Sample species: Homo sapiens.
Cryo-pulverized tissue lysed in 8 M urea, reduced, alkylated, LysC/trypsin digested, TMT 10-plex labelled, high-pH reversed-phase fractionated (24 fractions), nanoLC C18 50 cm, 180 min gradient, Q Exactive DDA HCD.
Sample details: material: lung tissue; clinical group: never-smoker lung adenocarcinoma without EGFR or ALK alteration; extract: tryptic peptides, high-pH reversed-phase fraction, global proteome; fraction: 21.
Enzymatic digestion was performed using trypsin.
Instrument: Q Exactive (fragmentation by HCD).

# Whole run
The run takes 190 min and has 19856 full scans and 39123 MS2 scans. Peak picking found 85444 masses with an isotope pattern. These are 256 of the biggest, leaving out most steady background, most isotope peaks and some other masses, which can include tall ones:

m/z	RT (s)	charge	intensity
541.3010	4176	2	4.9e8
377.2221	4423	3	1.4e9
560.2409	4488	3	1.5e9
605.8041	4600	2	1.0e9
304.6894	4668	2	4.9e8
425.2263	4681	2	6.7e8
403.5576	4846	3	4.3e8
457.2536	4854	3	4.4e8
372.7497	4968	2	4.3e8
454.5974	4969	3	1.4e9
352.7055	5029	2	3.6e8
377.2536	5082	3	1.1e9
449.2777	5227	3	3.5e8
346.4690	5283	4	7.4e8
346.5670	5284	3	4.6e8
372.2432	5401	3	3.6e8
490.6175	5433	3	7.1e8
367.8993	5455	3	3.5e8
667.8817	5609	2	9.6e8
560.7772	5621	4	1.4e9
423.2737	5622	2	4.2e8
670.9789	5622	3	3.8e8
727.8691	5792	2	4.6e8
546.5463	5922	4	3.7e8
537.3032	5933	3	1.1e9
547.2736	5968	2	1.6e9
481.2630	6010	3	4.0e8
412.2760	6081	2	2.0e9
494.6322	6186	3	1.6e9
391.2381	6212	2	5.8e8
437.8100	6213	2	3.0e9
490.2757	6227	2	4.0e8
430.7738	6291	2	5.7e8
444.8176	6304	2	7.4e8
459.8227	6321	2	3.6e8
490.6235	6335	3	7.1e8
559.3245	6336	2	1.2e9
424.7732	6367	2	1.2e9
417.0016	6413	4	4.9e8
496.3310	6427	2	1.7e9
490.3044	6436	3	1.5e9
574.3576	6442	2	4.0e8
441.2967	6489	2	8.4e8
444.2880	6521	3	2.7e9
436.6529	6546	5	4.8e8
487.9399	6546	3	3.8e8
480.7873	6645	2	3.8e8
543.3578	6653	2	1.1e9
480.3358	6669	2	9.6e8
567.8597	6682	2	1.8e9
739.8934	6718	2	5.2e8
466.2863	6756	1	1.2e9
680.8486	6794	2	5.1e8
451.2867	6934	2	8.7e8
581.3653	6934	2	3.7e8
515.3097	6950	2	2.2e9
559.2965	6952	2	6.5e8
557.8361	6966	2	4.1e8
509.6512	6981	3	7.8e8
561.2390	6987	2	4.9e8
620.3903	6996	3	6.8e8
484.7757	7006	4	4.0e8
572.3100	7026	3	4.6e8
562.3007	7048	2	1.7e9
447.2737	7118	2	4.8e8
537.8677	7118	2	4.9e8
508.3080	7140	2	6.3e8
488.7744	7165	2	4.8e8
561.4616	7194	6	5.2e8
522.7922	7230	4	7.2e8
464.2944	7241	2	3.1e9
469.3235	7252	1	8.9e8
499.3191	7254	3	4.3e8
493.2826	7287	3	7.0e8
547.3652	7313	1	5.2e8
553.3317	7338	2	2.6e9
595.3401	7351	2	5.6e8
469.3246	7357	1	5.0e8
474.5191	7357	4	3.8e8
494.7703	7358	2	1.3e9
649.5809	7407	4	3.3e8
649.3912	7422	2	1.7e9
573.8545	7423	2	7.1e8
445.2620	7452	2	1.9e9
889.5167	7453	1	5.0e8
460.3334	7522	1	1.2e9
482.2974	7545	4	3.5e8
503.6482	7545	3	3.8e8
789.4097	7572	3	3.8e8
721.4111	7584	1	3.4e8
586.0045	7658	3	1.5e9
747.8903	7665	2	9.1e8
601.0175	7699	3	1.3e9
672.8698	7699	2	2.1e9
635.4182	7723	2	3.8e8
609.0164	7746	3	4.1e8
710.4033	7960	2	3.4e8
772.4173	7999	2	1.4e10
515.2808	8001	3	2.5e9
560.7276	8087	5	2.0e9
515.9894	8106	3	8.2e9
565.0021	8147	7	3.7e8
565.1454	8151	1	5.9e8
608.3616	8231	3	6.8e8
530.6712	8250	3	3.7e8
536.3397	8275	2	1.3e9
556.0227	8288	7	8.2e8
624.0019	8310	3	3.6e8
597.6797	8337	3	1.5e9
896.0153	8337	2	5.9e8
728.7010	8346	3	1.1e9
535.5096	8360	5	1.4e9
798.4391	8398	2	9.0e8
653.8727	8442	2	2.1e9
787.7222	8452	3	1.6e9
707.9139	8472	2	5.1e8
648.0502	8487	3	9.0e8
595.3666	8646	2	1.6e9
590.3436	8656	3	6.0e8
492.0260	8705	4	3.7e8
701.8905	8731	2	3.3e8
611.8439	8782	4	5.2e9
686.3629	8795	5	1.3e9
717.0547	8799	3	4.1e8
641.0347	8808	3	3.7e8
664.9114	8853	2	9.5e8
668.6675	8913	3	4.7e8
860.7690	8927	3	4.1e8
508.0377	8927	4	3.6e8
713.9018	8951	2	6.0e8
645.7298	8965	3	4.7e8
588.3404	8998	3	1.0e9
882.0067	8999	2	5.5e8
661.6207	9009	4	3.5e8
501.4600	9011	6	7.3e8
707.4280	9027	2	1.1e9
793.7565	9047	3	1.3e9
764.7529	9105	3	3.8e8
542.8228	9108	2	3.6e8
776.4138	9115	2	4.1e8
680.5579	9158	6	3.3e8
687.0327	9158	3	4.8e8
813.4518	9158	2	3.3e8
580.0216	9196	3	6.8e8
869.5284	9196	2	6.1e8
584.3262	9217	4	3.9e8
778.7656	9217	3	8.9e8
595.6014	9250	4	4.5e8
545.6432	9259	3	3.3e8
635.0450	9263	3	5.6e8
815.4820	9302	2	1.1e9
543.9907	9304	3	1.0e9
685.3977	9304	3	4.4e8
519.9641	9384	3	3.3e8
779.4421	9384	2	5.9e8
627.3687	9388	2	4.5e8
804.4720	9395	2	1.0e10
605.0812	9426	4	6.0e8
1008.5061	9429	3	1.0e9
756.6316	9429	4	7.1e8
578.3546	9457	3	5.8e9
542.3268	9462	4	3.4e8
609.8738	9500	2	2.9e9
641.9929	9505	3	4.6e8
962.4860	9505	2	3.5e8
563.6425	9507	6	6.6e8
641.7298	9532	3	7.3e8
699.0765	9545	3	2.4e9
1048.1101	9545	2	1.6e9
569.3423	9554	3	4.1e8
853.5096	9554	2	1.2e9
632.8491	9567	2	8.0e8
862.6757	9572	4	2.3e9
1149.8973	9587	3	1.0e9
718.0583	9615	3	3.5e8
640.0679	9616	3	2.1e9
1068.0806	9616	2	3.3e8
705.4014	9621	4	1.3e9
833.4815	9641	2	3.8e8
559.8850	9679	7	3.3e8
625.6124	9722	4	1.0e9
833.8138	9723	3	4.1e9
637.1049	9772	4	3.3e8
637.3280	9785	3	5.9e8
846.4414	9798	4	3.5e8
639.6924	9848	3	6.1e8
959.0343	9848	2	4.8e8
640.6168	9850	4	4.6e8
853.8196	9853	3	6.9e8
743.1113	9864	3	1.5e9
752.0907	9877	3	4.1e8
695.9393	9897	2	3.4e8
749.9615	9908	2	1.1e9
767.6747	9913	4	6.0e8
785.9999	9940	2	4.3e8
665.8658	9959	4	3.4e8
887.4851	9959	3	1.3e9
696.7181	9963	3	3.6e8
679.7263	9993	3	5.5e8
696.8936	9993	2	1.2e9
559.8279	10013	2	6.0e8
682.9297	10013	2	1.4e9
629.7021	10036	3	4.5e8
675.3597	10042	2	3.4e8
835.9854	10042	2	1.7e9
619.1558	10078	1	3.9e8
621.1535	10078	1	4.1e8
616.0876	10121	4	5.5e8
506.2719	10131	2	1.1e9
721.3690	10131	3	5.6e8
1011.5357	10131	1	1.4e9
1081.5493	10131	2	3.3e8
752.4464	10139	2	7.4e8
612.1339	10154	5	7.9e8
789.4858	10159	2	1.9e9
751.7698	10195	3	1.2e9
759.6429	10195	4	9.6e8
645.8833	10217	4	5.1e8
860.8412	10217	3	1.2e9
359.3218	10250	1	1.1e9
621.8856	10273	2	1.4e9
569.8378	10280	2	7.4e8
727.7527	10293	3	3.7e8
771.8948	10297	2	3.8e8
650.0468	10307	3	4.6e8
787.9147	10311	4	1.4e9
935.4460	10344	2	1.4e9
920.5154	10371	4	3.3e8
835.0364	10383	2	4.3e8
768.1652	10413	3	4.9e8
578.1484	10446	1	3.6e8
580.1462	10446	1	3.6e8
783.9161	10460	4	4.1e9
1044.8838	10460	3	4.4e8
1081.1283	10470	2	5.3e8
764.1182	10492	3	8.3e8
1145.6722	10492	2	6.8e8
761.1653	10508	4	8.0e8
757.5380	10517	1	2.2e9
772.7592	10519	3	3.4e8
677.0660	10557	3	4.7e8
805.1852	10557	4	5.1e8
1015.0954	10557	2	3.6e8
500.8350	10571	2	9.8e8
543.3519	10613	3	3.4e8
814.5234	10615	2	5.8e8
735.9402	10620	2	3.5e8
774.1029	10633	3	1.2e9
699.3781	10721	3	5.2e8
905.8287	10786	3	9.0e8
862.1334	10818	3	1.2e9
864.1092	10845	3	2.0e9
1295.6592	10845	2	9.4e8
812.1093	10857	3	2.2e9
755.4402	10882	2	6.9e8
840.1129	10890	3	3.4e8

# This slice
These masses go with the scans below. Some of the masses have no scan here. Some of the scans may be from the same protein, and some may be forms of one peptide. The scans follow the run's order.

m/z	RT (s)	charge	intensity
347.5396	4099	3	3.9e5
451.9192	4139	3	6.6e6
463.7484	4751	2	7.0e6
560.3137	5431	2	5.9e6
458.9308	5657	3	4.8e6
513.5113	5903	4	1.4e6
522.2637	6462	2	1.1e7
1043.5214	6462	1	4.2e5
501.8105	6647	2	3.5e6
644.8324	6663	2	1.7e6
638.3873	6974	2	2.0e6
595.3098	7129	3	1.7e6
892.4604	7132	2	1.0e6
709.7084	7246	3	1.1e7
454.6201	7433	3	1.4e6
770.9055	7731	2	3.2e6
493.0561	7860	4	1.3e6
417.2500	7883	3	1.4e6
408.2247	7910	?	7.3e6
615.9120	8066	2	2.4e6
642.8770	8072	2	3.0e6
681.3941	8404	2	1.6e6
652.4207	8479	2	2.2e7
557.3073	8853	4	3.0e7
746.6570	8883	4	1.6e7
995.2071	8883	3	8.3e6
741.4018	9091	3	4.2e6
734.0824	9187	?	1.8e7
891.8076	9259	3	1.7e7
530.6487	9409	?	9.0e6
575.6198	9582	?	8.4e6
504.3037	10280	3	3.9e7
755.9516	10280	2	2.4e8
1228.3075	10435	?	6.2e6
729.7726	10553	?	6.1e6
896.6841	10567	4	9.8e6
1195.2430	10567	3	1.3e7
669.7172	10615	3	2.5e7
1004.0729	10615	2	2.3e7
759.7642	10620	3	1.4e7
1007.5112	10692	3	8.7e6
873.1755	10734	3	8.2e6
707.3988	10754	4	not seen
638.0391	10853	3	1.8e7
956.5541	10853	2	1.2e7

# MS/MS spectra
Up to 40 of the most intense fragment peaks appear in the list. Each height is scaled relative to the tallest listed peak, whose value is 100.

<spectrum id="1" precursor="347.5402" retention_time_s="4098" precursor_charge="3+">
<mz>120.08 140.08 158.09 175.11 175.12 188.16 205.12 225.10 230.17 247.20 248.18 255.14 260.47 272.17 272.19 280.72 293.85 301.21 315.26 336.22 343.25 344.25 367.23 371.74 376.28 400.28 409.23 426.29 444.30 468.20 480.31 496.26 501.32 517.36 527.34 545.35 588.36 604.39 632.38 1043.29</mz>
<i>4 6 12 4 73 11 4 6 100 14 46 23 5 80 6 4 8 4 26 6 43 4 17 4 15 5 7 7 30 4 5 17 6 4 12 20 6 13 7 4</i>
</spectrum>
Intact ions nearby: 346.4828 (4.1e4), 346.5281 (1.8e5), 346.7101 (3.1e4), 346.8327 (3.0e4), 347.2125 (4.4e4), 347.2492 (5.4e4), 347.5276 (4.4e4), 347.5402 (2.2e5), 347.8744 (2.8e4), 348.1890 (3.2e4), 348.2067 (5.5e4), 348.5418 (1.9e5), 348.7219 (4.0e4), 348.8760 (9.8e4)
Candidate: [TMT6plex]-ITTSHPR (very high, 99%)
Assigned peaks: intact tag 230.17; y2 272.17; y1 175.12; b1 343.25; b2 444.30; a1 315.26; y2-NH3 255.14; b3 545.35; y4 496.26; a4 604.39; b3-H2O 527.34; y1-NH3 158.09; b2-H2O 426.29; b4 632.38; y3 409.23; internal SH 225.10; y3++ 205.12; a3 517.36

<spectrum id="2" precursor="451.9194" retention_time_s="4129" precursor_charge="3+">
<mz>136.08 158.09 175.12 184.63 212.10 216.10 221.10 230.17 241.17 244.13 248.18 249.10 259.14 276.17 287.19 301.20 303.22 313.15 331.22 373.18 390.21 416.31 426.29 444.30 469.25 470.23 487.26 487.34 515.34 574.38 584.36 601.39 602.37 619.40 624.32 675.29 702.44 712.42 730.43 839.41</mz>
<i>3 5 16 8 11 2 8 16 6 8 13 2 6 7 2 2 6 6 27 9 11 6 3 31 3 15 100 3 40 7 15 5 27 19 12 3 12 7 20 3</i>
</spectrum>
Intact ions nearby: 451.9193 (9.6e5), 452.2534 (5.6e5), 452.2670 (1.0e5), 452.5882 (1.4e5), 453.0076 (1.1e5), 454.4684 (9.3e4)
Candidate: [TMT6plex]-TIASQHPNTR (very high, 99%)
Assigned peaks: y4 487.26; b3 515.34; b2 444.30; b1 331.22; b4 602.37; b5 730.43; y1 175.12; intact tag 230.17; b4-H2O 584.36; y4-NH3 470.23; a5 702.44; y5 624.32; internal PN 212.10; y3 390.21; y3-NH3 373.18; y4++ 244.13; a4 574.38; b5-H2O 712.42; y2 276.17; y2-NH3 259.14; internal PNT 313.15; a1 303.22; a2 416.31; y1-NH3 158.09; y4-H2O 469.25; b2-H2O 426.29; y7 839.41; internal SQ 216.10

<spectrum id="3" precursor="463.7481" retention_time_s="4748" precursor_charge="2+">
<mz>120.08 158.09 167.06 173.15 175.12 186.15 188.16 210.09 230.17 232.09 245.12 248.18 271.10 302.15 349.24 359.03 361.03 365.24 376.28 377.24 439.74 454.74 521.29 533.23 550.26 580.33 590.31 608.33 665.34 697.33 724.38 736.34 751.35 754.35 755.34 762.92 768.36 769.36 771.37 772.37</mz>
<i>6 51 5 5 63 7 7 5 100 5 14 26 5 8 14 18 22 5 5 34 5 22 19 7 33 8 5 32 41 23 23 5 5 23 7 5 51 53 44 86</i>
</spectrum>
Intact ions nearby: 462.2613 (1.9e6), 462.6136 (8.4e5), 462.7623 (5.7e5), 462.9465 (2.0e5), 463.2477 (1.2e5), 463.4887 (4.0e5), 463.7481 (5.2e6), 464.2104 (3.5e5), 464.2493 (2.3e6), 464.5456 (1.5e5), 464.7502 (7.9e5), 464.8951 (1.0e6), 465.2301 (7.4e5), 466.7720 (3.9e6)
Candidate: [TMT6plex]-FSGSGSR (high, 95%)
Assigned peaks: intact tag 230.17; y1 175.12; y1-NH3 158.09; b5 665.34; b1 377.24; y6 550.26; b4 608.33; p-H2O++ 454.74; b3 521.29; a1 349.24; y2-NH3 245.12; y3-NH3 302.15; a4 580.33; y6-NH3 533.23; Imm-F 120.08; b4-H2O 590.31; internal SGS 232.09

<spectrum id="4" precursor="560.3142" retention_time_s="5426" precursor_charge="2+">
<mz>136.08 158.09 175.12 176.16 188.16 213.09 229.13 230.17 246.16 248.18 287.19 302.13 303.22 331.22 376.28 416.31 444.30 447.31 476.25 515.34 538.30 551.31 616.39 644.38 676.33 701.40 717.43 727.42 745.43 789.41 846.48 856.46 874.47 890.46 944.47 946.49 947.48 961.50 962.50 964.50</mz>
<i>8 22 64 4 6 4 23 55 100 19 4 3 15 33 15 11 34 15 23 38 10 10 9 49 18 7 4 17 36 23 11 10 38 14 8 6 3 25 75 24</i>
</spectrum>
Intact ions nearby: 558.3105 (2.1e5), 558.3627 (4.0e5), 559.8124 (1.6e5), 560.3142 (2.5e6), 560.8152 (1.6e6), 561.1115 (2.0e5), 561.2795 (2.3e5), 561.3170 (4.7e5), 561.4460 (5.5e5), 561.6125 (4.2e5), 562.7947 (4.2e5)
Candidate: [TMT6plex]-TLAETEAR (very high, 99%)
Assigned peaks: y2 246.16; y1 175.12; intact tag 230.17; b4 644.38; b6 874.47; b3 515.34; b5 745.43; b2 444.30; b1 331.22; y4 476.25; y2-NH3 229.13; y7 789.41; y1-NH3 158.09; y6 676.33; b5-H2O 727.42; a1 303.22; a6 846.48; a2 416.31; p-H2O++ 551.31; b6-H2O 856.46; a4 616.39; a5 717.43; internal AET 302.13

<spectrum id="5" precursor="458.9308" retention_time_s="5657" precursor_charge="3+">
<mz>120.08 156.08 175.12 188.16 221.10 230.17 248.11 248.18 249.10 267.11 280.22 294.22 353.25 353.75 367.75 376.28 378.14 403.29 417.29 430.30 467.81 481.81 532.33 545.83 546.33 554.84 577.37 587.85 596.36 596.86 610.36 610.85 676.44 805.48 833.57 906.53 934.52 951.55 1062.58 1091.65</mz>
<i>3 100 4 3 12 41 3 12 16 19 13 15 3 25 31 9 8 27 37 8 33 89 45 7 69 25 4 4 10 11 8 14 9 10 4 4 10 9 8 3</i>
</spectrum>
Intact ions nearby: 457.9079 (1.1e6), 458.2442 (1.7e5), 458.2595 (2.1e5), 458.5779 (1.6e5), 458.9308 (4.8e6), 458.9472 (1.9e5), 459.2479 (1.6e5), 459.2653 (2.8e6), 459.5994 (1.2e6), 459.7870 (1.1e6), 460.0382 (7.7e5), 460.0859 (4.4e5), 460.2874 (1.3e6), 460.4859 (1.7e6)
Candidate: [TMT6plex]-K[TMT6plex]FVEEQH (very high, 98%)
Assigned peaks: y1 156.08; b4++ 481.81; b5++ 546.33; intact tag 230.17; b3++ 417.29; b2++ 367.75; y2-NH3 267.11; b1++ 294.22; b6++ 610.36; b3 833.57; b5 1091.65; Imm-F 120.08

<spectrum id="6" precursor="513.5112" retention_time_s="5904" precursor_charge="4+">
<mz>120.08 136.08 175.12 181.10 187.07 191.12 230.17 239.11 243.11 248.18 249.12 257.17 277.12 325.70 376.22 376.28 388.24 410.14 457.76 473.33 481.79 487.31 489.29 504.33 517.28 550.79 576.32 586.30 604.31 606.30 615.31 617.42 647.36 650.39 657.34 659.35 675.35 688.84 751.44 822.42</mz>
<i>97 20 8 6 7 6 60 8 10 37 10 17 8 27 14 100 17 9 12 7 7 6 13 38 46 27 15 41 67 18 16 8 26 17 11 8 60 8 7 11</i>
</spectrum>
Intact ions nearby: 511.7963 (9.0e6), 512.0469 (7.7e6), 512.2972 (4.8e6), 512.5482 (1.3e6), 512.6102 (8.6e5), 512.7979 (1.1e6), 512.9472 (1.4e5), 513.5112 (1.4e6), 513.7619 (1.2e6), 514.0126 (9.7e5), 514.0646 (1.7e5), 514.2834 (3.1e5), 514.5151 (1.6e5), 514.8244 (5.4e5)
Candidate: [TMT6plex]-GTESAFEGEYTHHK[TMT6plex] (very high, 99%)
Assigned peaks: y1 376.28; Imm-F 120.08; b4 604.31; intact tag 230.17; b5 675.35; b3 517.28; b4-H2O 586.30; y7++ 550.79; y3++ 325.70; a5 647.36; Imm-Y 136.08; y8-H2O++ 606.30; y2++ 257.17; y3 650.39; b2 388.24; y8++ 615.31; a4 576.32; y4++ 376.22; a3 489.29; y5++ 457.76; b6 822.42; b5-H2O 657.34; internal FE-CO 249.12; internal TH 239.11; y9++ 688.84; internal FE 277.12; y4 751.44; internal EG 187.07

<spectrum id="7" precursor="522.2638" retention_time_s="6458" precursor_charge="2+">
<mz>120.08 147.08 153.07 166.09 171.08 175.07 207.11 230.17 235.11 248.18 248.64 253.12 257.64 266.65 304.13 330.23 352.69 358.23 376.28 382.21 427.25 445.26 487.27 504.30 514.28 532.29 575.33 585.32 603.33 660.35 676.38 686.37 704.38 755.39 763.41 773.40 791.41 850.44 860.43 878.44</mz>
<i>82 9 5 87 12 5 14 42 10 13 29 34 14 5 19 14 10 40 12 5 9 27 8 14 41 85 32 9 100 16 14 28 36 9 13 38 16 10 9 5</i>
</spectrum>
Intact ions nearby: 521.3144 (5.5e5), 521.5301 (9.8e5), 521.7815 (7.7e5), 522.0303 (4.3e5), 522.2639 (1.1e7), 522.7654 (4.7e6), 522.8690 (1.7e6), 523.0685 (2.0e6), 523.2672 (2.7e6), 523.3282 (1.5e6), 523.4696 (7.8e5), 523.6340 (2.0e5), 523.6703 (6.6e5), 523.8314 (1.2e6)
Candidate: [TMT6plex]-QSSATSSF (very high, 99%)
Assigned peaks: b4 603.33; y1 166.09; b3 532.29; Imm-F 120.08; intact tag 230.17; b3-H2O 514.28; b1 358.23; b6-H2O 773.40; b5 704.38; y2 253.12; a4 575.33; b5-H2O 686.37; b2 445.26; b6 791.41; a5 676.38; a3 504.30; a1 330.23; a6 763.41; y2-H2O 235.11; a7 850.44; internal SS-CO 147.08; b2-H2O 427.25; b4-H2O 585.32; b7-H2O 860.43; internal SS 175.07; b7 878.44

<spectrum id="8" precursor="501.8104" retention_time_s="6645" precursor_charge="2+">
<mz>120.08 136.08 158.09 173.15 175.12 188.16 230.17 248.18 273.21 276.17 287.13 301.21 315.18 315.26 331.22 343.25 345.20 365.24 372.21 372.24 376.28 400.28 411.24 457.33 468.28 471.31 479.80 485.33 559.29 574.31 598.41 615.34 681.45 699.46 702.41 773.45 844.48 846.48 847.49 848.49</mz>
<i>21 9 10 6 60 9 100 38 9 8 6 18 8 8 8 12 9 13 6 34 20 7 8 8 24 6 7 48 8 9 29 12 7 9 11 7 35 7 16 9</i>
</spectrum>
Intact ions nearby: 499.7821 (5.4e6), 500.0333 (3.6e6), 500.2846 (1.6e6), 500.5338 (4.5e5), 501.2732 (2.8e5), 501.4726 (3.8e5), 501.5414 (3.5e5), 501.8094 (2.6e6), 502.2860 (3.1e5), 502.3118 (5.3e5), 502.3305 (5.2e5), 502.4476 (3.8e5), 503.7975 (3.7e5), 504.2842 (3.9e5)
Candidate: [TMT6plex]-AALLTER (very high, 99%)
Assigned peaks: intact tag 230.17; y1 175.12; b3 485.33; b2 372.24; b4 598.41; b1 301.21; y6 702.41; y1-NH3 158.09; a1 273.21; b5 699.46; a3 457.33; b5-H2O 681.45; y2-NH3 287.13

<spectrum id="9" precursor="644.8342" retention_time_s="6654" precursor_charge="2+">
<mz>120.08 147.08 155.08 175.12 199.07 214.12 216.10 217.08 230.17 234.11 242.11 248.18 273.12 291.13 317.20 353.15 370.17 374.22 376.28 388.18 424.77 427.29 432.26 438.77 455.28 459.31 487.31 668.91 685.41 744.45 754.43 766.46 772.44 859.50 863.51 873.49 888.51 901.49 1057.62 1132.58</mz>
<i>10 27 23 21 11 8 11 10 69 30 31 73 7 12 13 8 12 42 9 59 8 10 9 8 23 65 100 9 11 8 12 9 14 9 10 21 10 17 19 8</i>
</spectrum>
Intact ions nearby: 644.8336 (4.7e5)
Candidate: [TMT6plex]-SGIPTSEPGSQ (very high, 99%)
Assigned peaks: b3 487.31; intact tag 230.17; a3 459.31; y4 388.18; b2 374.22; internal PGS 242.11; y2 234.11; y1 147.08; internal PG 155.08; a7 873.49; b7 901.49; b6 772.44; b1 317.20; y3 291.13; y4-H2O 370.17; b6-H2O 754.43; y2-H2O 216.10; b5 685.41; y2-NH3 217.08; a6 744.45; y3-H2O 273.12

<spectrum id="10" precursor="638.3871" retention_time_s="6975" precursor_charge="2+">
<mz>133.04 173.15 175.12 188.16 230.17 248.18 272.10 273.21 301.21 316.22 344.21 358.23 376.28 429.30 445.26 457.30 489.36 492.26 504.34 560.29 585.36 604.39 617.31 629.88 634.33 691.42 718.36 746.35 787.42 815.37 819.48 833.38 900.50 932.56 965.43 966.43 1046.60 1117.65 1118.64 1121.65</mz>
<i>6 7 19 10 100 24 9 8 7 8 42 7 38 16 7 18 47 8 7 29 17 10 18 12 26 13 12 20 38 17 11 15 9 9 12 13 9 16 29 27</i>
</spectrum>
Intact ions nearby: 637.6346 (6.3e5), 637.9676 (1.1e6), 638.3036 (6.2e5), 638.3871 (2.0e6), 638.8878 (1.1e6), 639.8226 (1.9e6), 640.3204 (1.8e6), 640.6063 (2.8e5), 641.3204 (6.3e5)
Candidate: [TMT6plex]-NLQSDLK[TMT6plex] (very high, 99%)
Assigned peaks: intact tag 230.17; y2 489.36; b1 344.21; y1 376.28; b5 787.42; b2 457.30; b3 585.36; a2 429.30; y4 691.42; p-NH3++ 629.88; y5 819.48; y3 604.39; b6 900.50; y6 932.56; a1 316.22
Probable co-eluting peptide: [TMT6plex]-AGSDGESIGNC[Carbamidomethyl]PFSQR [z=3] - y1 175.12; b2 358.23; b3 445.26; b4 560.29; b5 617.31; y5 634.33; b6 746.35; b7 833.38; y8 965.43

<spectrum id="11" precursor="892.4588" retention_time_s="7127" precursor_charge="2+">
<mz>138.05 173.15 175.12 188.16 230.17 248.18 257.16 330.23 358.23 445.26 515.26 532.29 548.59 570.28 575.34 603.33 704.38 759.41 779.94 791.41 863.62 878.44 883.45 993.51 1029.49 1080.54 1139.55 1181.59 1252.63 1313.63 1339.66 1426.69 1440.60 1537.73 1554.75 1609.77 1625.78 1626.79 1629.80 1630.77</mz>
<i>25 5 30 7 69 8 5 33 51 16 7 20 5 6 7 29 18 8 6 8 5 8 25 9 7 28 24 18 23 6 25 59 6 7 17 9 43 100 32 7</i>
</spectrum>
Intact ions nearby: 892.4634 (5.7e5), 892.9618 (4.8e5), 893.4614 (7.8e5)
Against scan 7, this peptide measures about 740.39 Da heavier. Shared peaks include scan 7's b1, b2, b3, b4, b5, b6 and b7. Shifted by that mass: that scan's y2 to 993.51 (y11 here).
Candidate: [TMT6plex]-QSSATSSFGGLGGGSVR (very high, 99%)
Assigned peaks: intact tag 230.17; y16 1426.69; b1 358.23; a1 330.23; y1 175.12; b4 603.33; y12 1080.54; p-H2O++ 883.45; y15 1339.66; b10 1139.55; b11 1252.63; b3 532.29; y13 1181.59; b5 704.38; b2 445.26; y11 993.51; b7 878.44; y9 759.41; b6 791.41; a4 575.34; b3-NH3 515.26; y2-NH3 257.16

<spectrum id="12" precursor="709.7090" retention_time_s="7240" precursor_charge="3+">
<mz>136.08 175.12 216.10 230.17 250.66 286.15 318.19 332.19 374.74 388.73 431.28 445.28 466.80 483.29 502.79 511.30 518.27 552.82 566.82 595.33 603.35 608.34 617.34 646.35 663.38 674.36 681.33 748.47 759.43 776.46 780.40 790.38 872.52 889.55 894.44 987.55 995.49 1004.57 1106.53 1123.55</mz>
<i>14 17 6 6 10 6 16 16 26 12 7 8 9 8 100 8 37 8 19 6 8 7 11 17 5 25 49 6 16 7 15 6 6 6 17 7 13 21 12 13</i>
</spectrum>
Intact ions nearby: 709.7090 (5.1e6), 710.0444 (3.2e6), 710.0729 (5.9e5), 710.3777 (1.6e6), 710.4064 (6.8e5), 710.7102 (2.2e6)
Candidate: [TMT6plex]-RNYILDQTNVYGSAQR (very high, 99%)
Assigned peaks: b6++ 502.79; y6 681.33; y5 518.27; b9++ 674.36; b6 1004.57; b7++ 566.82; y8 894.44; y1 175.12; b3-NH3 646.35; b3++ 332.19; b4-NH3 759.43; y7 780.40; Imm-Y 136.08; y10 1123.55; y9 995.49; b4++ 388.73; y10-NH3 1106.53; b8++ 617.34; b2++ 250.66; b2-NH3 483.29; b5++ 445.28; b8-H2O++ 608.34; b6-NH3 987.55; b4 776.46; intact tag 230.17; a4 748.47; y2-NH3 286.15; internal TN 216.10; b5-NH3 872.52; b5 889.55; b3 663.38

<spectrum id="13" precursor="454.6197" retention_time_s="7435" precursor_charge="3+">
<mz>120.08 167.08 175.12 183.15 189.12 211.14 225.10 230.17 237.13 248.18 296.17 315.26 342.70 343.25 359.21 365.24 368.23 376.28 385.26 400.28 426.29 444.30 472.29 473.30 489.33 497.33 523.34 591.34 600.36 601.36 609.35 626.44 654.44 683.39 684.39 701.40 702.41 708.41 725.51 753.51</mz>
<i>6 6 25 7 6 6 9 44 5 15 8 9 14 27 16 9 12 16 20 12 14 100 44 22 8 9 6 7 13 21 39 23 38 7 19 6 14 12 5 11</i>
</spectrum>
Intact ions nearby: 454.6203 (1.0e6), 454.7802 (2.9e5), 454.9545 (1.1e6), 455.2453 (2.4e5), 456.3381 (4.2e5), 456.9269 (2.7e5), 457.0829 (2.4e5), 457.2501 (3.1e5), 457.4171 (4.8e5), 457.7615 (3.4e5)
Candidate: [TMT6plex]-LTPIVHSPLR (very high, 99%)
Assigned peaks: b2 444.30; intact tag 230.17; y4 472.29; y5 609.35; b4 654.44; b1 343.25; y1 175.12; a4 626.44; y3 385.26; b2-H2O 426.29; y6 708.41; y3-NH3 368.23; b5 753.51; internal HS 225.10; a1 315.26; y5-H2O++ 296.17; internal PI-CO 183.15; y5-H2O 591.34; b3-H2O 523.34; internal PI 211.14; internal VH 237.13; a5 725.51

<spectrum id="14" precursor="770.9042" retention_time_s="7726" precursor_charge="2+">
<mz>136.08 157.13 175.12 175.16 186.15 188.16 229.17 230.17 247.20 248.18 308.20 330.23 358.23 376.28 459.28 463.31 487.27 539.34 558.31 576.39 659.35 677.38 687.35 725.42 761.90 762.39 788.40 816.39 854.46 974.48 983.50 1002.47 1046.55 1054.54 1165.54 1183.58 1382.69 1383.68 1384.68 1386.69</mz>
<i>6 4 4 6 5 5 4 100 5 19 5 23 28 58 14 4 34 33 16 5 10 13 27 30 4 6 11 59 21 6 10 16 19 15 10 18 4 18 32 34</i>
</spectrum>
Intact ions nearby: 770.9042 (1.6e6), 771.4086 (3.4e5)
Candidate: unidentified

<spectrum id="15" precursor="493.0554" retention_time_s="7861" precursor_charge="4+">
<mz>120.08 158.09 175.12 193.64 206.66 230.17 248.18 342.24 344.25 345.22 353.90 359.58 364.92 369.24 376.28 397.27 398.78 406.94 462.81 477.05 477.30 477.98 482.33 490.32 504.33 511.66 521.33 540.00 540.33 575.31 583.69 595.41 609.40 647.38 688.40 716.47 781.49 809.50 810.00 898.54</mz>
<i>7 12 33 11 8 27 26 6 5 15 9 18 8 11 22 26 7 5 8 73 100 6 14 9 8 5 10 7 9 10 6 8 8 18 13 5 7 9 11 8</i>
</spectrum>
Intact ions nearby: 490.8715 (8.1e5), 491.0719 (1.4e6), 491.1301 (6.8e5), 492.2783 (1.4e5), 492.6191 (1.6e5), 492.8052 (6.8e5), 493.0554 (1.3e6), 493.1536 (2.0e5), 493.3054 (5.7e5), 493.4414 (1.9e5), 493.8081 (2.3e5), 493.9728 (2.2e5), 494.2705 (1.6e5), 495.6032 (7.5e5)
Candidate: [TMT6plex]-RLIALQM[Oxidation]PLLTEGIR (high, 90%)
Assigned peaks: p-CH4SO++++ iso1 477.30; p-CH4SO++++ 477.05; y1 175.12; intact tag 230.17; y3 345.22; b2-NH3 482.33; y6 688.40; y1-NH3 158.09; b1++ 193.64; y5 575.31; y8 898.54; b6++ 462.81; b5++ 398.78; b4++ 342.24

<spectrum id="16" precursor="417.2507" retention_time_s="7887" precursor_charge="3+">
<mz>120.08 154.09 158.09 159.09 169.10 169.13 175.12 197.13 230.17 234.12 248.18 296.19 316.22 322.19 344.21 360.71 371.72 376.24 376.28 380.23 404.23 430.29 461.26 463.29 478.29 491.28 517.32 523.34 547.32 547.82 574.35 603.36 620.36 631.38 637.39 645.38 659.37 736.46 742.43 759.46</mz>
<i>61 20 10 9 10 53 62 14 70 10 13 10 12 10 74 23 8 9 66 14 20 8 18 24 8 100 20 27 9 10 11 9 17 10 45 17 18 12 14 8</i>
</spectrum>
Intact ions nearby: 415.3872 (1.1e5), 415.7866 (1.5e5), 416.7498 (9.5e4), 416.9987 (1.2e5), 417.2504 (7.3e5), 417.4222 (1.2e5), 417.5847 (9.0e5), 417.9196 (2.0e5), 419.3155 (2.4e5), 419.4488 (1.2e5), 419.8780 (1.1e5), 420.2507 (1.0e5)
Candidate: [TMT6plex]-NFPAIFRR (very high, 99%)
Assigned peaks: b2 491.28; b1 344.21; intact tag 230.17; y1 175.12; Imm-F 120.08; a2 463.29; y3-NH3 461.26; b4 659.37; y5-NH3 645.38; y6++ 380.23; y6-NH3 742.43; a1 316.22; y4-NH3 574.35; a4 631.38; internal PA 169.10; y1-NH3 158.09; y4++ 296.19; y6 759.46; y6-NH3++ 371.72; y3 478.29

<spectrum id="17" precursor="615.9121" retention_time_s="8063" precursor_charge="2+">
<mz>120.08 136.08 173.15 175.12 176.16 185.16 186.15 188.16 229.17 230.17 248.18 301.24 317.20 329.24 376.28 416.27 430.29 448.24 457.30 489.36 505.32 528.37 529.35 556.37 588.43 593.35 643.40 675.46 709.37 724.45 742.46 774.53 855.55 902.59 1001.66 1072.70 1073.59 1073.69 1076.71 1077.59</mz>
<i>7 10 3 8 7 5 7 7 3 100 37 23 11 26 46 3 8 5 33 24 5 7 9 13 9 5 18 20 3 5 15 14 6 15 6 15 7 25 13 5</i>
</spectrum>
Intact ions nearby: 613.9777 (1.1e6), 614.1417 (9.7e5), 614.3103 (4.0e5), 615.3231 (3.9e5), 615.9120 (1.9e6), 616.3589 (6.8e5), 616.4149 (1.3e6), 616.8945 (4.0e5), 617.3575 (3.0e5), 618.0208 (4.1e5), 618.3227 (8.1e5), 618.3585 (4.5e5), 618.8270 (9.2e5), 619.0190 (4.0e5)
Candidate: [TMT6plex]-VQVSVLK[TMT6plex] (very high, 99%)
Assigned peaks: intact tag 230.17; y1 376.28; b2 457.30; b1 329.24; y2 489.36; a1 301.24; y4 675.46; b4 643.40; y6 902.59; b5 742.46; y5 774.53; b3 556.37; y3 588.43; a3 528.37; b6 855.55; b5-H2O 724.45

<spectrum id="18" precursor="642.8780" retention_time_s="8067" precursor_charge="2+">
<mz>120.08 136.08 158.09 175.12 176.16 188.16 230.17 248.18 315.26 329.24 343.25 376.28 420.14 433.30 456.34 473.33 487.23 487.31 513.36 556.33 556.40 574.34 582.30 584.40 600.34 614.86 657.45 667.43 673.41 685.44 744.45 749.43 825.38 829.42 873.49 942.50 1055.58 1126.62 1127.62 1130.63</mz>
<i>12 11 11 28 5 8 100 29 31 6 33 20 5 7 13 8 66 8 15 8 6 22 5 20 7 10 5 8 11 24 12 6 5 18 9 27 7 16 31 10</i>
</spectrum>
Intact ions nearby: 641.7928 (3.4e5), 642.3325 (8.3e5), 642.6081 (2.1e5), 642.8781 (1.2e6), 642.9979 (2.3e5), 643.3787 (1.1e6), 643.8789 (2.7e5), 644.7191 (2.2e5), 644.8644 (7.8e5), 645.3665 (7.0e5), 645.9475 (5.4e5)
Candidate: [TMT6plex]-ILGATIENS[Dehydrated]R (low, 60%); [TMT6plex]-ILGATIE[Dehydrated]NSR (very low, 30%)
Assigned peaks, taking the likeliest candidate: intact tag 230.17; y4 487.23; b1 343.25; a1 315.26; y1 175.12; y9 942.50; b5 685.44; b4 584.40; y8 829.42; b3 513.36; b2 456.34; y1-NH3 158.09; b5-H2O 667.43; a4 556.40; y5-H2O 582.30; a5 657.45

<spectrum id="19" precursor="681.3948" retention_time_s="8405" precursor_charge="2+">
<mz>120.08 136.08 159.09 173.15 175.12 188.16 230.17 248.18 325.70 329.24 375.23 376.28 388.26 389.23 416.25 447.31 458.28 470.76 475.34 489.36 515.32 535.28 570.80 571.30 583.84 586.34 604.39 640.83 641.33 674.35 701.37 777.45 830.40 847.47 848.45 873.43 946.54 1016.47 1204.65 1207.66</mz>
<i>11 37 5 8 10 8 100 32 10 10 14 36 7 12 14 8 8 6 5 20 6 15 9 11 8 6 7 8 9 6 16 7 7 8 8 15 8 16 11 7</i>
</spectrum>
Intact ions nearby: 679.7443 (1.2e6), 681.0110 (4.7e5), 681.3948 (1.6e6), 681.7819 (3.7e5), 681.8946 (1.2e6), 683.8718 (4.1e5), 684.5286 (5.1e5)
Candidate: [TMT6plex]-WVNEDLK[TMT6plex] (very high, 99%)
Assigned peaks: intact tag 230.17; y1 376.28; y2 489.36; b5 873.43; b1 416.25; y5 847.47; y6 946.54; y3 604.39; a1 388.26; b2 515.32; Imm-W 159.09

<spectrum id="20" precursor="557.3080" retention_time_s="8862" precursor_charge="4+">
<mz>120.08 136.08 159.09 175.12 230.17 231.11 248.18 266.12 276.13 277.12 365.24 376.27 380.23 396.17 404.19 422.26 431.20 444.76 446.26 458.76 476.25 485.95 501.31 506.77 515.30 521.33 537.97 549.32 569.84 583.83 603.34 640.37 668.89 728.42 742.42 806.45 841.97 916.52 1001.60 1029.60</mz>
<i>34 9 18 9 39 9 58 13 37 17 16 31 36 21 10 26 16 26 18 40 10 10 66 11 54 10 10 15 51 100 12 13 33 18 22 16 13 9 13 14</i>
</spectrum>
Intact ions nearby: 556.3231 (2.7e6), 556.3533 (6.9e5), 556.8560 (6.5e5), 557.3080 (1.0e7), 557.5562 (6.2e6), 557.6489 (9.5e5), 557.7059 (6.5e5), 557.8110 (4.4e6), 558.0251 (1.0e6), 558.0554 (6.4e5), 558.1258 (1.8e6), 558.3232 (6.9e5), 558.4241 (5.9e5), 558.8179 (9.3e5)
Candidate: [TMT6plex]-FSRPAQLHIGFQALHQF (very high, 99%)
Assigned peaks: b8++ 583.83; b7++ 515.30; b6++ 458.76; intact tag 230.17; y2-H2O 276.13; Imm-F 120.08; b10++ 668.89; b11++ 742.42; b10+++ 446.26; y2-NH3 277.12; y3 431.20; b12++ 806.45; b7 1029.60; a7 1001.60; b13++ 841.97; internal HQ 266.12; b9++ 640.37; b3-NH3 603.34; internal GFQA 404.19; b12+++ 537.97; b6 916.52

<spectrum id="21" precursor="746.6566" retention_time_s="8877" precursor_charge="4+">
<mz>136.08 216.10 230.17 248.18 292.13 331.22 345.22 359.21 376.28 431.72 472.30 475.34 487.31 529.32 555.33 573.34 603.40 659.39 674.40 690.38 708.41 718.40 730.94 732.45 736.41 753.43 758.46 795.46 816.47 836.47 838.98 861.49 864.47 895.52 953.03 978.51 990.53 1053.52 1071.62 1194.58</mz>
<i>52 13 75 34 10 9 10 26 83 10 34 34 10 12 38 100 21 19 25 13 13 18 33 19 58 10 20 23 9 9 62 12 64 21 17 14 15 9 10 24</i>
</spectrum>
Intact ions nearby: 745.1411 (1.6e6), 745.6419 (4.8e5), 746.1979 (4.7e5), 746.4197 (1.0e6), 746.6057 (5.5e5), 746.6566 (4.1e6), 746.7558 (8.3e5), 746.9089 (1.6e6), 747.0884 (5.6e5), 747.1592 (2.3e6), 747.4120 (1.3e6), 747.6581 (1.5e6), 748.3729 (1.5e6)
Candidate: [TMT6plex]-ELTYQNTDLSEIK[TMT6plex]EEEQVK[TMT6plex] (very high, 99%)
Assigned peaks: b3 573.34; y1 376.28; intact tag 230.17; b5 864.47; y10++ 838.98; b4 736.41; Imm-Y 136.08; b3-H2O 555.33; b2 472.30; y2 475.34; y8++ 730.94; b1 359.21; y7++ 674.40; b8 1194.58; y9++ 795.46; y11++ 895.52; y3 603.40; y4 732.45; b4-H2O 718.40; y12++ 953.03; y6 990.53; b6 978.51; a4 708.41; internal NT 216.10; y5 861.49; internal YQ 292.13; internal K[TMT6plex]E 487.31; a1 331.22; a5 836.47

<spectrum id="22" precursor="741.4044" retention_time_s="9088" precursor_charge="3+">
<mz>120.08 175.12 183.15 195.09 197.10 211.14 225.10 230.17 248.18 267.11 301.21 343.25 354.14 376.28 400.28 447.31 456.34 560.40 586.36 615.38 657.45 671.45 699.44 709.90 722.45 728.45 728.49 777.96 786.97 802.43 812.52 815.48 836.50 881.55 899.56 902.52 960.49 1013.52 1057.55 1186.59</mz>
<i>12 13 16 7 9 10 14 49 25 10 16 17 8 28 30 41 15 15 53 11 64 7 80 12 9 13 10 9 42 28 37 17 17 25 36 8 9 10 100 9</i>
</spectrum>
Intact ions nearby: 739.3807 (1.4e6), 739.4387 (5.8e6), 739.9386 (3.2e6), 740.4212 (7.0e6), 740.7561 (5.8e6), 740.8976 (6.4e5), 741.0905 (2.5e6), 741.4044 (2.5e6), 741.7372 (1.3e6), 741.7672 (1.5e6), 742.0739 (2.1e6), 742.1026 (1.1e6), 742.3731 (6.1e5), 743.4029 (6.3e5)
Candidate: [TMT6plex]-AVWLISHEPGTPLC[Carbamidomethyl]GTVR (very high, 99%)
Assigned peaks: y10 1057.55; b4 699.44; b3 586.36; intact tag 230.17; b5 812.52; b6 899.56; b2 400.28; y7 802.43; b6-H2O 881.55; internal PL-CO 183.15; b1 301.21; internal SH 225.10; y1 175.12; internal HE 267.11; internal PL 211.14; y9 960.49; internal SH-CO 197.10; y11 1186.59; internal SHE 354.14; a4 671.45

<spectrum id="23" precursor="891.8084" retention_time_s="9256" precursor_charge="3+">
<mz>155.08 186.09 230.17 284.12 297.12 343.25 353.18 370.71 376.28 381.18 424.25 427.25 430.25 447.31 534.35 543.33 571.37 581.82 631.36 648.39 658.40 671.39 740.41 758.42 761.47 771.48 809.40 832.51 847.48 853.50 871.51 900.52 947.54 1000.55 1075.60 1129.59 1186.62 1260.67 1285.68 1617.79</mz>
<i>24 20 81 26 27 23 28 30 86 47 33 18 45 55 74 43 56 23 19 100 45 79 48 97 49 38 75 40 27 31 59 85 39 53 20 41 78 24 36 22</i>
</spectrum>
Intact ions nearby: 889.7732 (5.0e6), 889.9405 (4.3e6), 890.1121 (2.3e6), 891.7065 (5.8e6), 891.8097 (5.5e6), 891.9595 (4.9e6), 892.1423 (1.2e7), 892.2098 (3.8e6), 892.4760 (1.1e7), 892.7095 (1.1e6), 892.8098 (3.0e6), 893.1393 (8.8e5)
Candidate: [TMT6plex]-AELQSIEEGVQGQQDALNSAK[TMT6plex] (very high, 99%)
Assigned peaks: y4 648.39; b5 758.42; y1 376.28; intact tag 230.17; b4 671.39; b9 1186.62; y3 534.35; b6 871.51; y2 447.31; b7 1000.55; y5 761.47; b5-H2O 740.41; b2 430.25; b3 543.33; b8 1129.59; y6 832.51; y7 947.54; b10 1285.68; b6-H2O 853.50; y10 1260.67; y8 1075.60; internal QG 186.09; y4-NH3 631.36
Probable co-eluting peptide: [TMT6plex]-LLDSLEPPGEPGPSTNIPENDTVDGREEK[TMT6plex] [z=4] - b3 571.37; b4 658.40; b5 771.48; y5 847.48; b6 900.52; y12 1617.79

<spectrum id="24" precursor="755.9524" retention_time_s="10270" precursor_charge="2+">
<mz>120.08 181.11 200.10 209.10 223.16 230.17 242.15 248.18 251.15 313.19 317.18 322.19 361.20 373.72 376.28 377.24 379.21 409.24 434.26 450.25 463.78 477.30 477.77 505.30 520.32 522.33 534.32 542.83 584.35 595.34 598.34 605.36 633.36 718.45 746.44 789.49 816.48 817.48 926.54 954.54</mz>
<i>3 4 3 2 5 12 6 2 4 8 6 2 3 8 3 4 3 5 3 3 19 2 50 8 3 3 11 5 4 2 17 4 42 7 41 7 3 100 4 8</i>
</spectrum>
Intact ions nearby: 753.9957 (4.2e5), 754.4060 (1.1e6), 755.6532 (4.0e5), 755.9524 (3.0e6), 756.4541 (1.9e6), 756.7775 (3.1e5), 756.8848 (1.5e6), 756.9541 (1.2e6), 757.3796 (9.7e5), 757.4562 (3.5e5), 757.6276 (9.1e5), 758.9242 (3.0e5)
Candidate: [TMT6plex]-FGAQLAHIQALI (very high, 99%)
Assigned peaks: b6 817.48; b7++ 477.77; b4 633.36; b5 746.44; b9++ 598.34; intact tag 230.17; b8++ 534.32; b3 505.30; b7 954.54; internal AQL 313.19; a5 718.45; a6 789.49; internal QL 242.15; internal HI-CO 223.16; a4 605.36; b1 377.24; a7 926.54; internal HI 251.15; internal AH-CO 181.11; b2 434.26; internal AQ 200.10; Imm-F 120.08; internal QLAH 450.25; internal HIQ 379.21; internal AH 209.10; a3 477.30; internal LAH 322.19

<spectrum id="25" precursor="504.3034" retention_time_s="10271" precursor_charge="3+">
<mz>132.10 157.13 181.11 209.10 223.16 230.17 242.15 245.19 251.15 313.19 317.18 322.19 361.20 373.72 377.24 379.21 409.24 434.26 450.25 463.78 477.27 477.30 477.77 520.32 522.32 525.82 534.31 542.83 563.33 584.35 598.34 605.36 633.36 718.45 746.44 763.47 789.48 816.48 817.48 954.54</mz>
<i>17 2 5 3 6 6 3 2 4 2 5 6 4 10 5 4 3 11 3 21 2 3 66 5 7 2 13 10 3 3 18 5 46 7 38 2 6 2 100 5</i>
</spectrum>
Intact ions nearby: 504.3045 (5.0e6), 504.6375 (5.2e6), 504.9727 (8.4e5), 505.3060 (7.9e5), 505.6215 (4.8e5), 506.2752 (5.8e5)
Same neutral mass as scan 24, in a different charge state and at about the same time. Recurring here: scan 24's b2, b4, b5, b6, b7, b7++, b8++ and b9++.
Candidate: [TMT6plex]-FGAQLAHIQALI (very high, 99%)
Assigned peaks: b6 817.48; b7++ 477.77; b4 633.36; b5 746.44; b9++ 598.34; y1 132.10; b8++ 534.31; b2 434.26; a5 718.45; a6 789.48; internal LAH 322.19; intact tag 230.17; internal HI-CO 223.16; b7 954.54; b1 377.24; a4 605.36; internal AH-CO 181.11; internal HI 251.15; internal HIQ 379.21; a3 477.30; internal AH 209.10; internal QLAH 450.25; internal QL 242.15; internal AQL 313.19; y2 245.19

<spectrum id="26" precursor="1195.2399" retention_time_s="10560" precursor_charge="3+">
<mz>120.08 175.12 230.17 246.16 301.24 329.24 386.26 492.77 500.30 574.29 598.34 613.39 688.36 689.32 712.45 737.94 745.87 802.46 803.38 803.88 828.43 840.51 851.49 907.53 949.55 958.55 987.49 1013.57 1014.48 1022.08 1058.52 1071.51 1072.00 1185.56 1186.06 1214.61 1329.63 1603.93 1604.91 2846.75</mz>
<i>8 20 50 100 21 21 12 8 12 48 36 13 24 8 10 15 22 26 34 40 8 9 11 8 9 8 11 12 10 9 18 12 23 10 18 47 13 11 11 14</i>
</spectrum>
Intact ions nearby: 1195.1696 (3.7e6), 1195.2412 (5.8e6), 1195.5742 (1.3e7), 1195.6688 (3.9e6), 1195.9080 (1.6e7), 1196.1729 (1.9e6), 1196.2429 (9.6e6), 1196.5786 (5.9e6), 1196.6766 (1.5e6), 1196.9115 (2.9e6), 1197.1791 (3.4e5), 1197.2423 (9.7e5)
Candidate: [TMT6plex]-VGPDTERIYDDDFFQNLDGVANALDNVDAR (very high, 99%)
Assigned peaks: y2 246.16; intact tag 230.17; y5 574.29; y12 1214.61; b12++ iso1 803.88; b4 598.34; b12++ 803.38; b10++ 688.36; b16++ iso1 1072.00; b11++ 745.87; b1 329.24; a1 301.24; y1 175.12; y10 1058.52; b18++ iso1 1186.06; y13 1329.63; b2 386.26; b16++ 1071.51; y9 987.49; b15++ 1014.48; b18++ 1185.56; y6 689.32; Imm-F 120.08; b7++ 492.77; b6 828.43

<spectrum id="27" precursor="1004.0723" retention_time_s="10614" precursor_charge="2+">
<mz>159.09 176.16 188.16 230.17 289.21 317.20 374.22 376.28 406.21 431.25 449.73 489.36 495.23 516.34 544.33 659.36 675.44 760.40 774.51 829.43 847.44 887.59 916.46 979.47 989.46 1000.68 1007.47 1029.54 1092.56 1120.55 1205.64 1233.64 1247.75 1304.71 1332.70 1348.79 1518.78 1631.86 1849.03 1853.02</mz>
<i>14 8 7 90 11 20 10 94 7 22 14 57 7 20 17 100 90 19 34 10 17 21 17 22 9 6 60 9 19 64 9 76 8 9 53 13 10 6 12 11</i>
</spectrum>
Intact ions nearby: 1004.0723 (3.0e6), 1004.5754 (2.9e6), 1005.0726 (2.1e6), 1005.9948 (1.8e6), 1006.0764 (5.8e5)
Candidate: [TMT6plex]-SGGLDTSC[Carbamidomethyl]ILVWLK[TMT6plex] (very high, 99%)
Assigned peaks: b5 659.36; y1 376.28; intact tag 230.17; y3 675.44; b10 1233.64; b9 1120.55; b8 1007.47; y2 489.36; b11 1332.70; y4 774.51; a8 979.47; b3 431.25; y5 887.59; a4 516.34; b1 317.20; b6 760.40; a9 1092.56; b7 847.44; b4 544.33; Imm-W 159.09; y9 1348.79; a1 289.21; b2 374.22; b12 1518.78; b7-H2O 829.43; a11 1304.71; a10 1205.64; b8-H2O 989.46; y8 1247.75; y6 1000.68; b13 1631.86

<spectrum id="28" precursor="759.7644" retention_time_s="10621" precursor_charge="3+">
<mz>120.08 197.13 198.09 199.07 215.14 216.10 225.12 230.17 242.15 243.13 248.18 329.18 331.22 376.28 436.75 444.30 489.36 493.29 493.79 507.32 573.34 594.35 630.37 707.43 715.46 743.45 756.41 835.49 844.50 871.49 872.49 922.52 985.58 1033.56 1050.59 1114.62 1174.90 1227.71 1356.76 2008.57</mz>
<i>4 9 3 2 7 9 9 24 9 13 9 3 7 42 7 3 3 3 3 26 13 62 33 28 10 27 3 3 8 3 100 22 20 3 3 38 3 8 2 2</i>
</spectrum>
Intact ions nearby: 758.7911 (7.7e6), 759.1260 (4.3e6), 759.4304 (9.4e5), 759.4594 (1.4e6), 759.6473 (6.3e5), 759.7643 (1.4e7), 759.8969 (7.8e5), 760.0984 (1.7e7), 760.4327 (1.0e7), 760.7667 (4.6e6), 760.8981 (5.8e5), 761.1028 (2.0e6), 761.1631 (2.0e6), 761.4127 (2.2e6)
Candidate: [TMT6plex]-TLQ[Deamidated]GLEIELQSQLSMK[TMT6plex] (high, 90%); [TMT6plex]-TIQ[Deamidated]GLEIELQSQLSMK[TMT6plex] (very low, 10%)
Assigned peaks, taking the likeliest candidate: b6 872.49; y3 594.35; y1 376.28; b8 1114.62; b4 630.37; y4 707.43; b5 743.45; y2 507.32; intact tag 230.17; y6 922.52; b7 985.58; internal LQ[Deamidated] 243.13; b3 573.34; a5 715.46; internal QS 216.10; internal LQ 242.15; b9 1227.71; a6 844.50; b1 331.22; internal LQ[Deamidated]-CO 215.14; b2 444.30; internal QS-H2O 198.09; y5 835.49; y7 1050.59; internal LQS 329.18; y7-NH3 1033.56

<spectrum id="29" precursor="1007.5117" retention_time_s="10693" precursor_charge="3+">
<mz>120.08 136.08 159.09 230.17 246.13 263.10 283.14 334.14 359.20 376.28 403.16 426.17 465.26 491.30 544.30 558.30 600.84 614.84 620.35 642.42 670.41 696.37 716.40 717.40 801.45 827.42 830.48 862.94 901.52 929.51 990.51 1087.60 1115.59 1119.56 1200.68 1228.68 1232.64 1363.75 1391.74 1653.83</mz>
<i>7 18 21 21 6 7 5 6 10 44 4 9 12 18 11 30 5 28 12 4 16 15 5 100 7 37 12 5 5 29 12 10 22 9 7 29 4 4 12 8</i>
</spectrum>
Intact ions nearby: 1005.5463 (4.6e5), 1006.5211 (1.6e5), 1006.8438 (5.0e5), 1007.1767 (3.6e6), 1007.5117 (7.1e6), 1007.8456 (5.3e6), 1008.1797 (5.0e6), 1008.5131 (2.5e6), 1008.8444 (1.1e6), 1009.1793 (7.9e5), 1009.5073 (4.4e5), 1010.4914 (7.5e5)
Candidate: [TMT6plex]-FMPIM[Oxidation]QWLYFDALEC[Carbamidomethyl]LPEDK[TMT6plex] (low, 55%); [TMT6plex]-FM[Oxidation]PIMQWLYFDALEC[Carbamidomethyl]LPEDK[TMT6plex] (very low, 35%)
Assigned peaks, taking the likeliest candidate: y4 717.40; y1 376.28; b6-CH4SO 929.51; b8-CH4SO 1228.68; b7-CH4SO 1115.59; intact tag 230.17; Imm-W 159.09; y2 491.30; Imm-Y 136.08; y6 990.51; y5 830.48; y3 620.35; b9-CH4SO 1391.74; y4++ 359.20; y7 1119.56; internal YFD 426.17; b11-CH4SO 1653.83; internal FD 263.10; b5-CH4SO 801.45; Imm-F 120.08; internal FDA 334.14; internal LEC[Carbamidomethyl] 403.16; y8 1232.64

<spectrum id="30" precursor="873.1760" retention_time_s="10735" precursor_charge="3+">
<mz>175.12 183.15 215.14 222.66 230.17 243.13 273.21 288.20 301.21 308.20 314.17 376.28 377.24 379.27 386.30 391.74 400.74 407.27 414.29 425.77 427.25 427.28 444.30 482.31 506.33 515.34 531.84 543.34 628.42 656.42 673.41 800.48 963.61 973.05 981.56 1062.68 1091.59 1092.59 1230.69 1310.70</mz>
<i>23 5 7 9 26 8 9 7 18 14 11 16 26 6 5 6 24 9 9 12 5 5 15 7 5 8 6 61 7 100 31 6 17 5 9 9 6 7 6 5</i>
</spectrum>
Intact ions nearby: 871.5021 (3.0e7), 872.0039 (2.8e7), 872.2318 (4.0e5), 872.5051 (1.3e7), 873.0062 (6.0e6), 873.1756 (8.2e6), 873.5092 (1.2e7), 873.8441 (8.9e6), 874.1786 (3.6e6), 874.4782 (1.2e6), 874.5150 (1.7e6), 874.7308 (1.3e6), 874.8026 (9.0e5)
Candidate: [TMT6plex]-ALELPPLVVEGIELDQLDLRR (high, 90%)
Assigned peaks: b4 656.42; b3 543.34; intact tag 230.17; y6++ 400.74; y1 175.12; b1 301.21; b7 963.61; y3 444.30; internal LPP 308.20; internal PPLV 407.27; y3++ 222.66; y17++ 981.56; a1 273.21; b2 414.29; b8 1062.68; internal LE 243.13; a3 515.34; internal LE-CO 215.14; a4 628.42; y6-H2O++ 391.74; y6 800.48; y3-NH3 427.28; y17-NH3++ 973.05; y11-NH3 1310.70; a2 386.30

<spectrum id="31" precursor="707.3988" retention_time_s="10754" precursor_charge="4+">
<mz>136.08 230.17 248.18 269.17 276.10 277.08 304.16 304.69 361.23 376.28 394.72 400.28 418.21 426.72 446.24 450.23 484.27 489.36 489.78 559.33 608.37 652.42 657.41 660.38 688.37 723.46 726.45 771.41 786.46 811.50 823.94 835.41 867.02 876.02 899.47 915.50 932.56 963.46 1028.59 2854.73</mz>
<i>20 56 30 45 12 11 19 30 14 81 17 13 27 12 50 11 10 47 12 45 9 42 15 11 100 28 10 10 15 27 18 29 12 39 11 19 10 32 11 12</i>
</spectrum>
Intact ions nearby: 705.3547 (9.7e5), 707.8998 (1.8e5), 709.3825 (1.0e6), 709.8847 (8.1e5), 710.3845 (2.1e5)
Candidate: [TMT6plex]-TDLEM[Oxidation]QIEGLK[TMT6plex]EELAYLK[TMT6plex] (very high, 99%)
Assigned peaks: b4 688.37; y1 376.28; intact tag 230.17; b2 446.24; y2 489.36; b3 559.33; y3 652.42; y11++ 876.02; b6 963.46; b5 835.41; y4 723.46; y10++ 811.50; Imm-Y 136.08; internal EGLK[TMT6plex] 657.41; internal M[Oxidation]Q 276.10; y11-H2O++ 867.02; internal EM[Oxidation] 277.08; b6-CH4SO 899.47; a4 660.38; b5-CH4SO 771.41; y8++ 726.45; y12++ 932.56

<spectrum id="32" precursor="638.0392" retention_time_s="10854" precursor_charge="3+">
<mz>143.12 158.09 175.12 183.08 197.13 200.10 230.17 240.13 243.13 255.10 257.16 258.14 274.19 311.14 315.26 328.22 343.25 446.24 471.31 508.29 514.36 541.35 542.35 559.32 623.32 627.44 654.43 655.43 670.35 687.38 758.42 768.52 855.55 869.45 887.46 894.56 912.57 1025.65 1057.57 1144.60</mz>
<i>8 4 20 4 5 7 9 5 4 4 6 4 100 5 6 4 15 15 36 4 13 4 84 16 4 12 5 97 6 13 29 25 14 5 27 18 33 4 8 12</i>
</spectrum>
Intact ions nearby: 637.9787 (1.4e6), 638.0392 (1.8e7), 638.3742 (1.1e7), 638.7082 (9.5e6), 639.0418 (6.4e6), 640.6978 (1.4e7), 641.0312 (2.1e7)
Candidate: [TMT6plex]-IQALISGIEAQLGDVR (very high, 99%)
Assigned peaks: y2 274.19; b4 655.43; b3 542.35; b2 471.31; b7 912.57; y7 758.42; y8 887.46; b5 768.52; y1 175.12; b7-H2O 894.56; y5 559.32; y4 446.24; b1 343.25; b6 855.55; y6 687.38; a3 514.36; y11 1144.60; a4 627.44; intact tag 230.17; y10 1057.57; internal QA 200.10; y2-NH3 257.16; y6-NH3 670.35; a1 315.26; y8-H2O 869.45; internal ISG-H2O 240.13; internal ISG 258.14; y1-NH3 158.09; internal IE 243.13; b8 1025.65

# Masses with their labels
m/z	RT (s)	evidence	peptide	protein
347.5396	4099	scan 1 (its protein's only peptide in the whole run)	[TMT6plex]-ITTSHPR	KIFC1 (rests on one peptide)
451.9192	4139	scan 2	[TMT6plex]-TIASQHPNTR	CYBB
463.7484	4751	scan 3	[TMT6plex]-FSGSGSR	-
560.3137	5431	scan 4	[TMT6plex]-TLAETEAR	KRT19 (or a close relative)
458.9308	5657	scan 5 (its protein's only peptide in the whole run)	[TMT6plex]-K[TMT6plex]FVEEQH	SYAP1 (rests on one peptide)
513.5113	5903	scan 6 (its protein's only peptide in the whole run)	[TMT6plex]-GTESAFEGEYTHHK[TMT6plex]	MSRB3 (rests on one peptide)
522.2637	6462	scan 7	[TMT6plex]-QSSATSSF	KRT19 (or a close relative)
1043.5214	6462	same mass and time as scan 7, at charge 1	[TMT6plex]-QSSATSSF	KRT19 (or a close relative)
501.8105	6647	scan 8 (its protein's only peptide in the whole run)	[TMT6plex]-AALLTER	SUPT16H (or a close relative) (rests on one peptide)
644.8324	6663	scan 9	[TMT6plex]-SGIPTSEPGSQ	DOCK5
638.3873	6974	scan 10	[TMT6plex]-NLQSDLK[TMT6plex]	SAMD9L
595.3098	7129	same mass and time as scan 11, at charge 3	[TMT6plex]-QSSATSSFGGLGGGSVR	KRT19 (or a close relative)
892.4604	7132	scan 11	[TMT6plex]-QSSATSSFGGLGGGSVR	KRT19 (or a close relative)
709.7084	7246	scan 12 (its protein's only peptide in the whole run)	[TMT6plex]-RNYILDQTNVYGSAQR	HNRNPUL1 (rests on one peptide)
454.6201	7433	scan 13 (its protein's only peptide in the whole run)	[TMT6plex]-LTPIVHSPLR	PPP1R13B (rests on one peptide)
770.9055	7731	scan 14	not assigned	-
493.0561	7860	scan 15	[TMT6plex]-RLIALQM[Oxidation]PLLTEGIR	DOCK5
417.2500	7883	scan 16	[TMT6plex]-NFPAIFRR	METTL1
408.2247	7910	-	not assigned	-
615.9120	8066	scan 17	[TMT6plex]-VQVSVLK[TMT6plex]	ASS1
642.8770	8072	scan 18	[TMT6plex]-ILGATIENS[Dehydrated]R (site uncertain)	KRT19 (or a close relative)
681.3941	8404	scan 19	[TMT6plex]-WVNEDLK[TMT6plex]	SAMD9L
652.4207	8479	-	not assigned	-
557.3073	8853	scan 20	[TMT6plex]-FSRPAQLHIGFQALHQF	UBA1
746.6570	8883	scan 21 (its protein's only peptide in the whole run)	[TMT6plex]-ELTYQNTDLSEIK[TMT6plex]EEEQVK[TMT6plex]	LRRFIP1 (rests on one peptide)
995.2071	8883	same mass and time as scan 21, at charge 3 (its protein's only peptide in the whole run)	[TMT6plex]-ELTYQNTDLSEIK[TMT6plex]EEEQVK[TMT6plex]	LRRFIP1 (rests on one peptide)
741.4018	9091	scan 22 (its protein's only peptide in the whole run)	[TMT6plex]-AVWLISHEPGTPLC[Carbamidomethyl]GTVR	AP5M1 (rests on one peptide)
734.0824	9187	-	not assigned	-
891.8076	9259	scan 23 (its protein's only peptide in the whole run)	[TMT6plex]-AELQSIEEGVQGQQDALNSAK[TMT6plex]	COG1 (rests on one peptide)
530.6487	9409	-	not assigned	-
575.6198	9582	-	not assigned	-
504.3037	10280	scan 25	[TMT6plex]-FGAQLAHIQALI	KRT19 (or a close relative)
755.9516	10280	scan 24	[TMT6plex]-FGAQLAHIQALI	KRT19 (or a close relative)
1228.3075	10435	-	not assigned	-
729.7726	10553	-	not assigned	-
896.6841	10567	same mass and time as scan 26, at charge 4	[TMT6plex]-VGPDTERIYDDDFFQNLDGVANALDNVDAR	UBA1
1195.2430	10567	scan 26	[TMT6plex]-VGPDTERIYDDDFFQNLDGVANALDNVDAR	UBA1
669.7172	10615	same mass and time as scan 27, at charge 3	[TMT6plex]-SGGLDTSC[Carbamidomethyl]ILVWLK[TMT6plex]	ASS1
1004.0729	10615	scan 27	[TMT6plex]-SGGLDTSC[Carbamidomethyl]ILVWLK[TMT6plex]	ASS1
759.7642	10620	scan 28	[TMT6plex]-TLQ[Deamidated]GLEIELQSQLSMK[TMT6plex]	KRT19 (or a close relative)
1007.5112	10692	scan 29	[TMT6plex]-FMPIM[Oxidation]QWLYFDALEC[Carbamidomethyl]LPEDK[TMT6plex] (site uncertain)	UBA1
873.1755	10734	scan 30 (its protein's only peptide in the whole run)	[TMT6plex]-ALELPPLVVEGIELDQLDLRR	GTF3C3 (rests on one peptide)
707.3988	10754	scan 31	[TMT6plex]-TDLEM[Oxidation]QIEGLK[TMT6plex]EELAYLK[TMT6plex]	KRT19 (or a close relative)
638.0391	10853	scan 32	[TMT6plex]-IQALISGIEAQLGDVR	KRT19 (or a close relative)
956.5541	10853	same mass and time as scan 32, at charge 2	[TMT6plex]-IQALISGIEAQLGDVR	KRT19 (or a close relative)

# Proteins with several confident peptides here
- Scans 4, 7, 11, 18, 24, 25, 28, 31 and 32: 8 peptides of Keratin, type I cytoskeletal 19 (KRT19, P08727). These scans cover residues 8-24, 141-150, 198-215, 302-317 and 323-353 of its 400 residues. 2 of the peptides could also come from a close relative.
- Scans 9 and 15: 2 peptides of Dedicator of cytokinesis protein 5 (DOCK5, Q9H7D0). These scans cover residues 1591-1605 and 1860-1870 of its 1870 residues.
- Scans 10 and 19: 2 peptides of Sterile alpha motif domain-containing protein 9-like (SAMD9L, Q8IVG5). These scans cover residues 22-28 and 1259-1265 of its 1584 residues.
- Scans 17 and 27: 2 peptides of Argininosuccinate synthase (ASS1, P00966). These scans cover residues 12-25 and 349-355 of its 412 residues.
- Scans 20, 26 and 29: 3 peptides of Ubiquitin-like modifier-activating enzyme 1 (UBA1, P22314). These scans cover residues 323-339, 417-436 and 552-581 of its 1058 residues.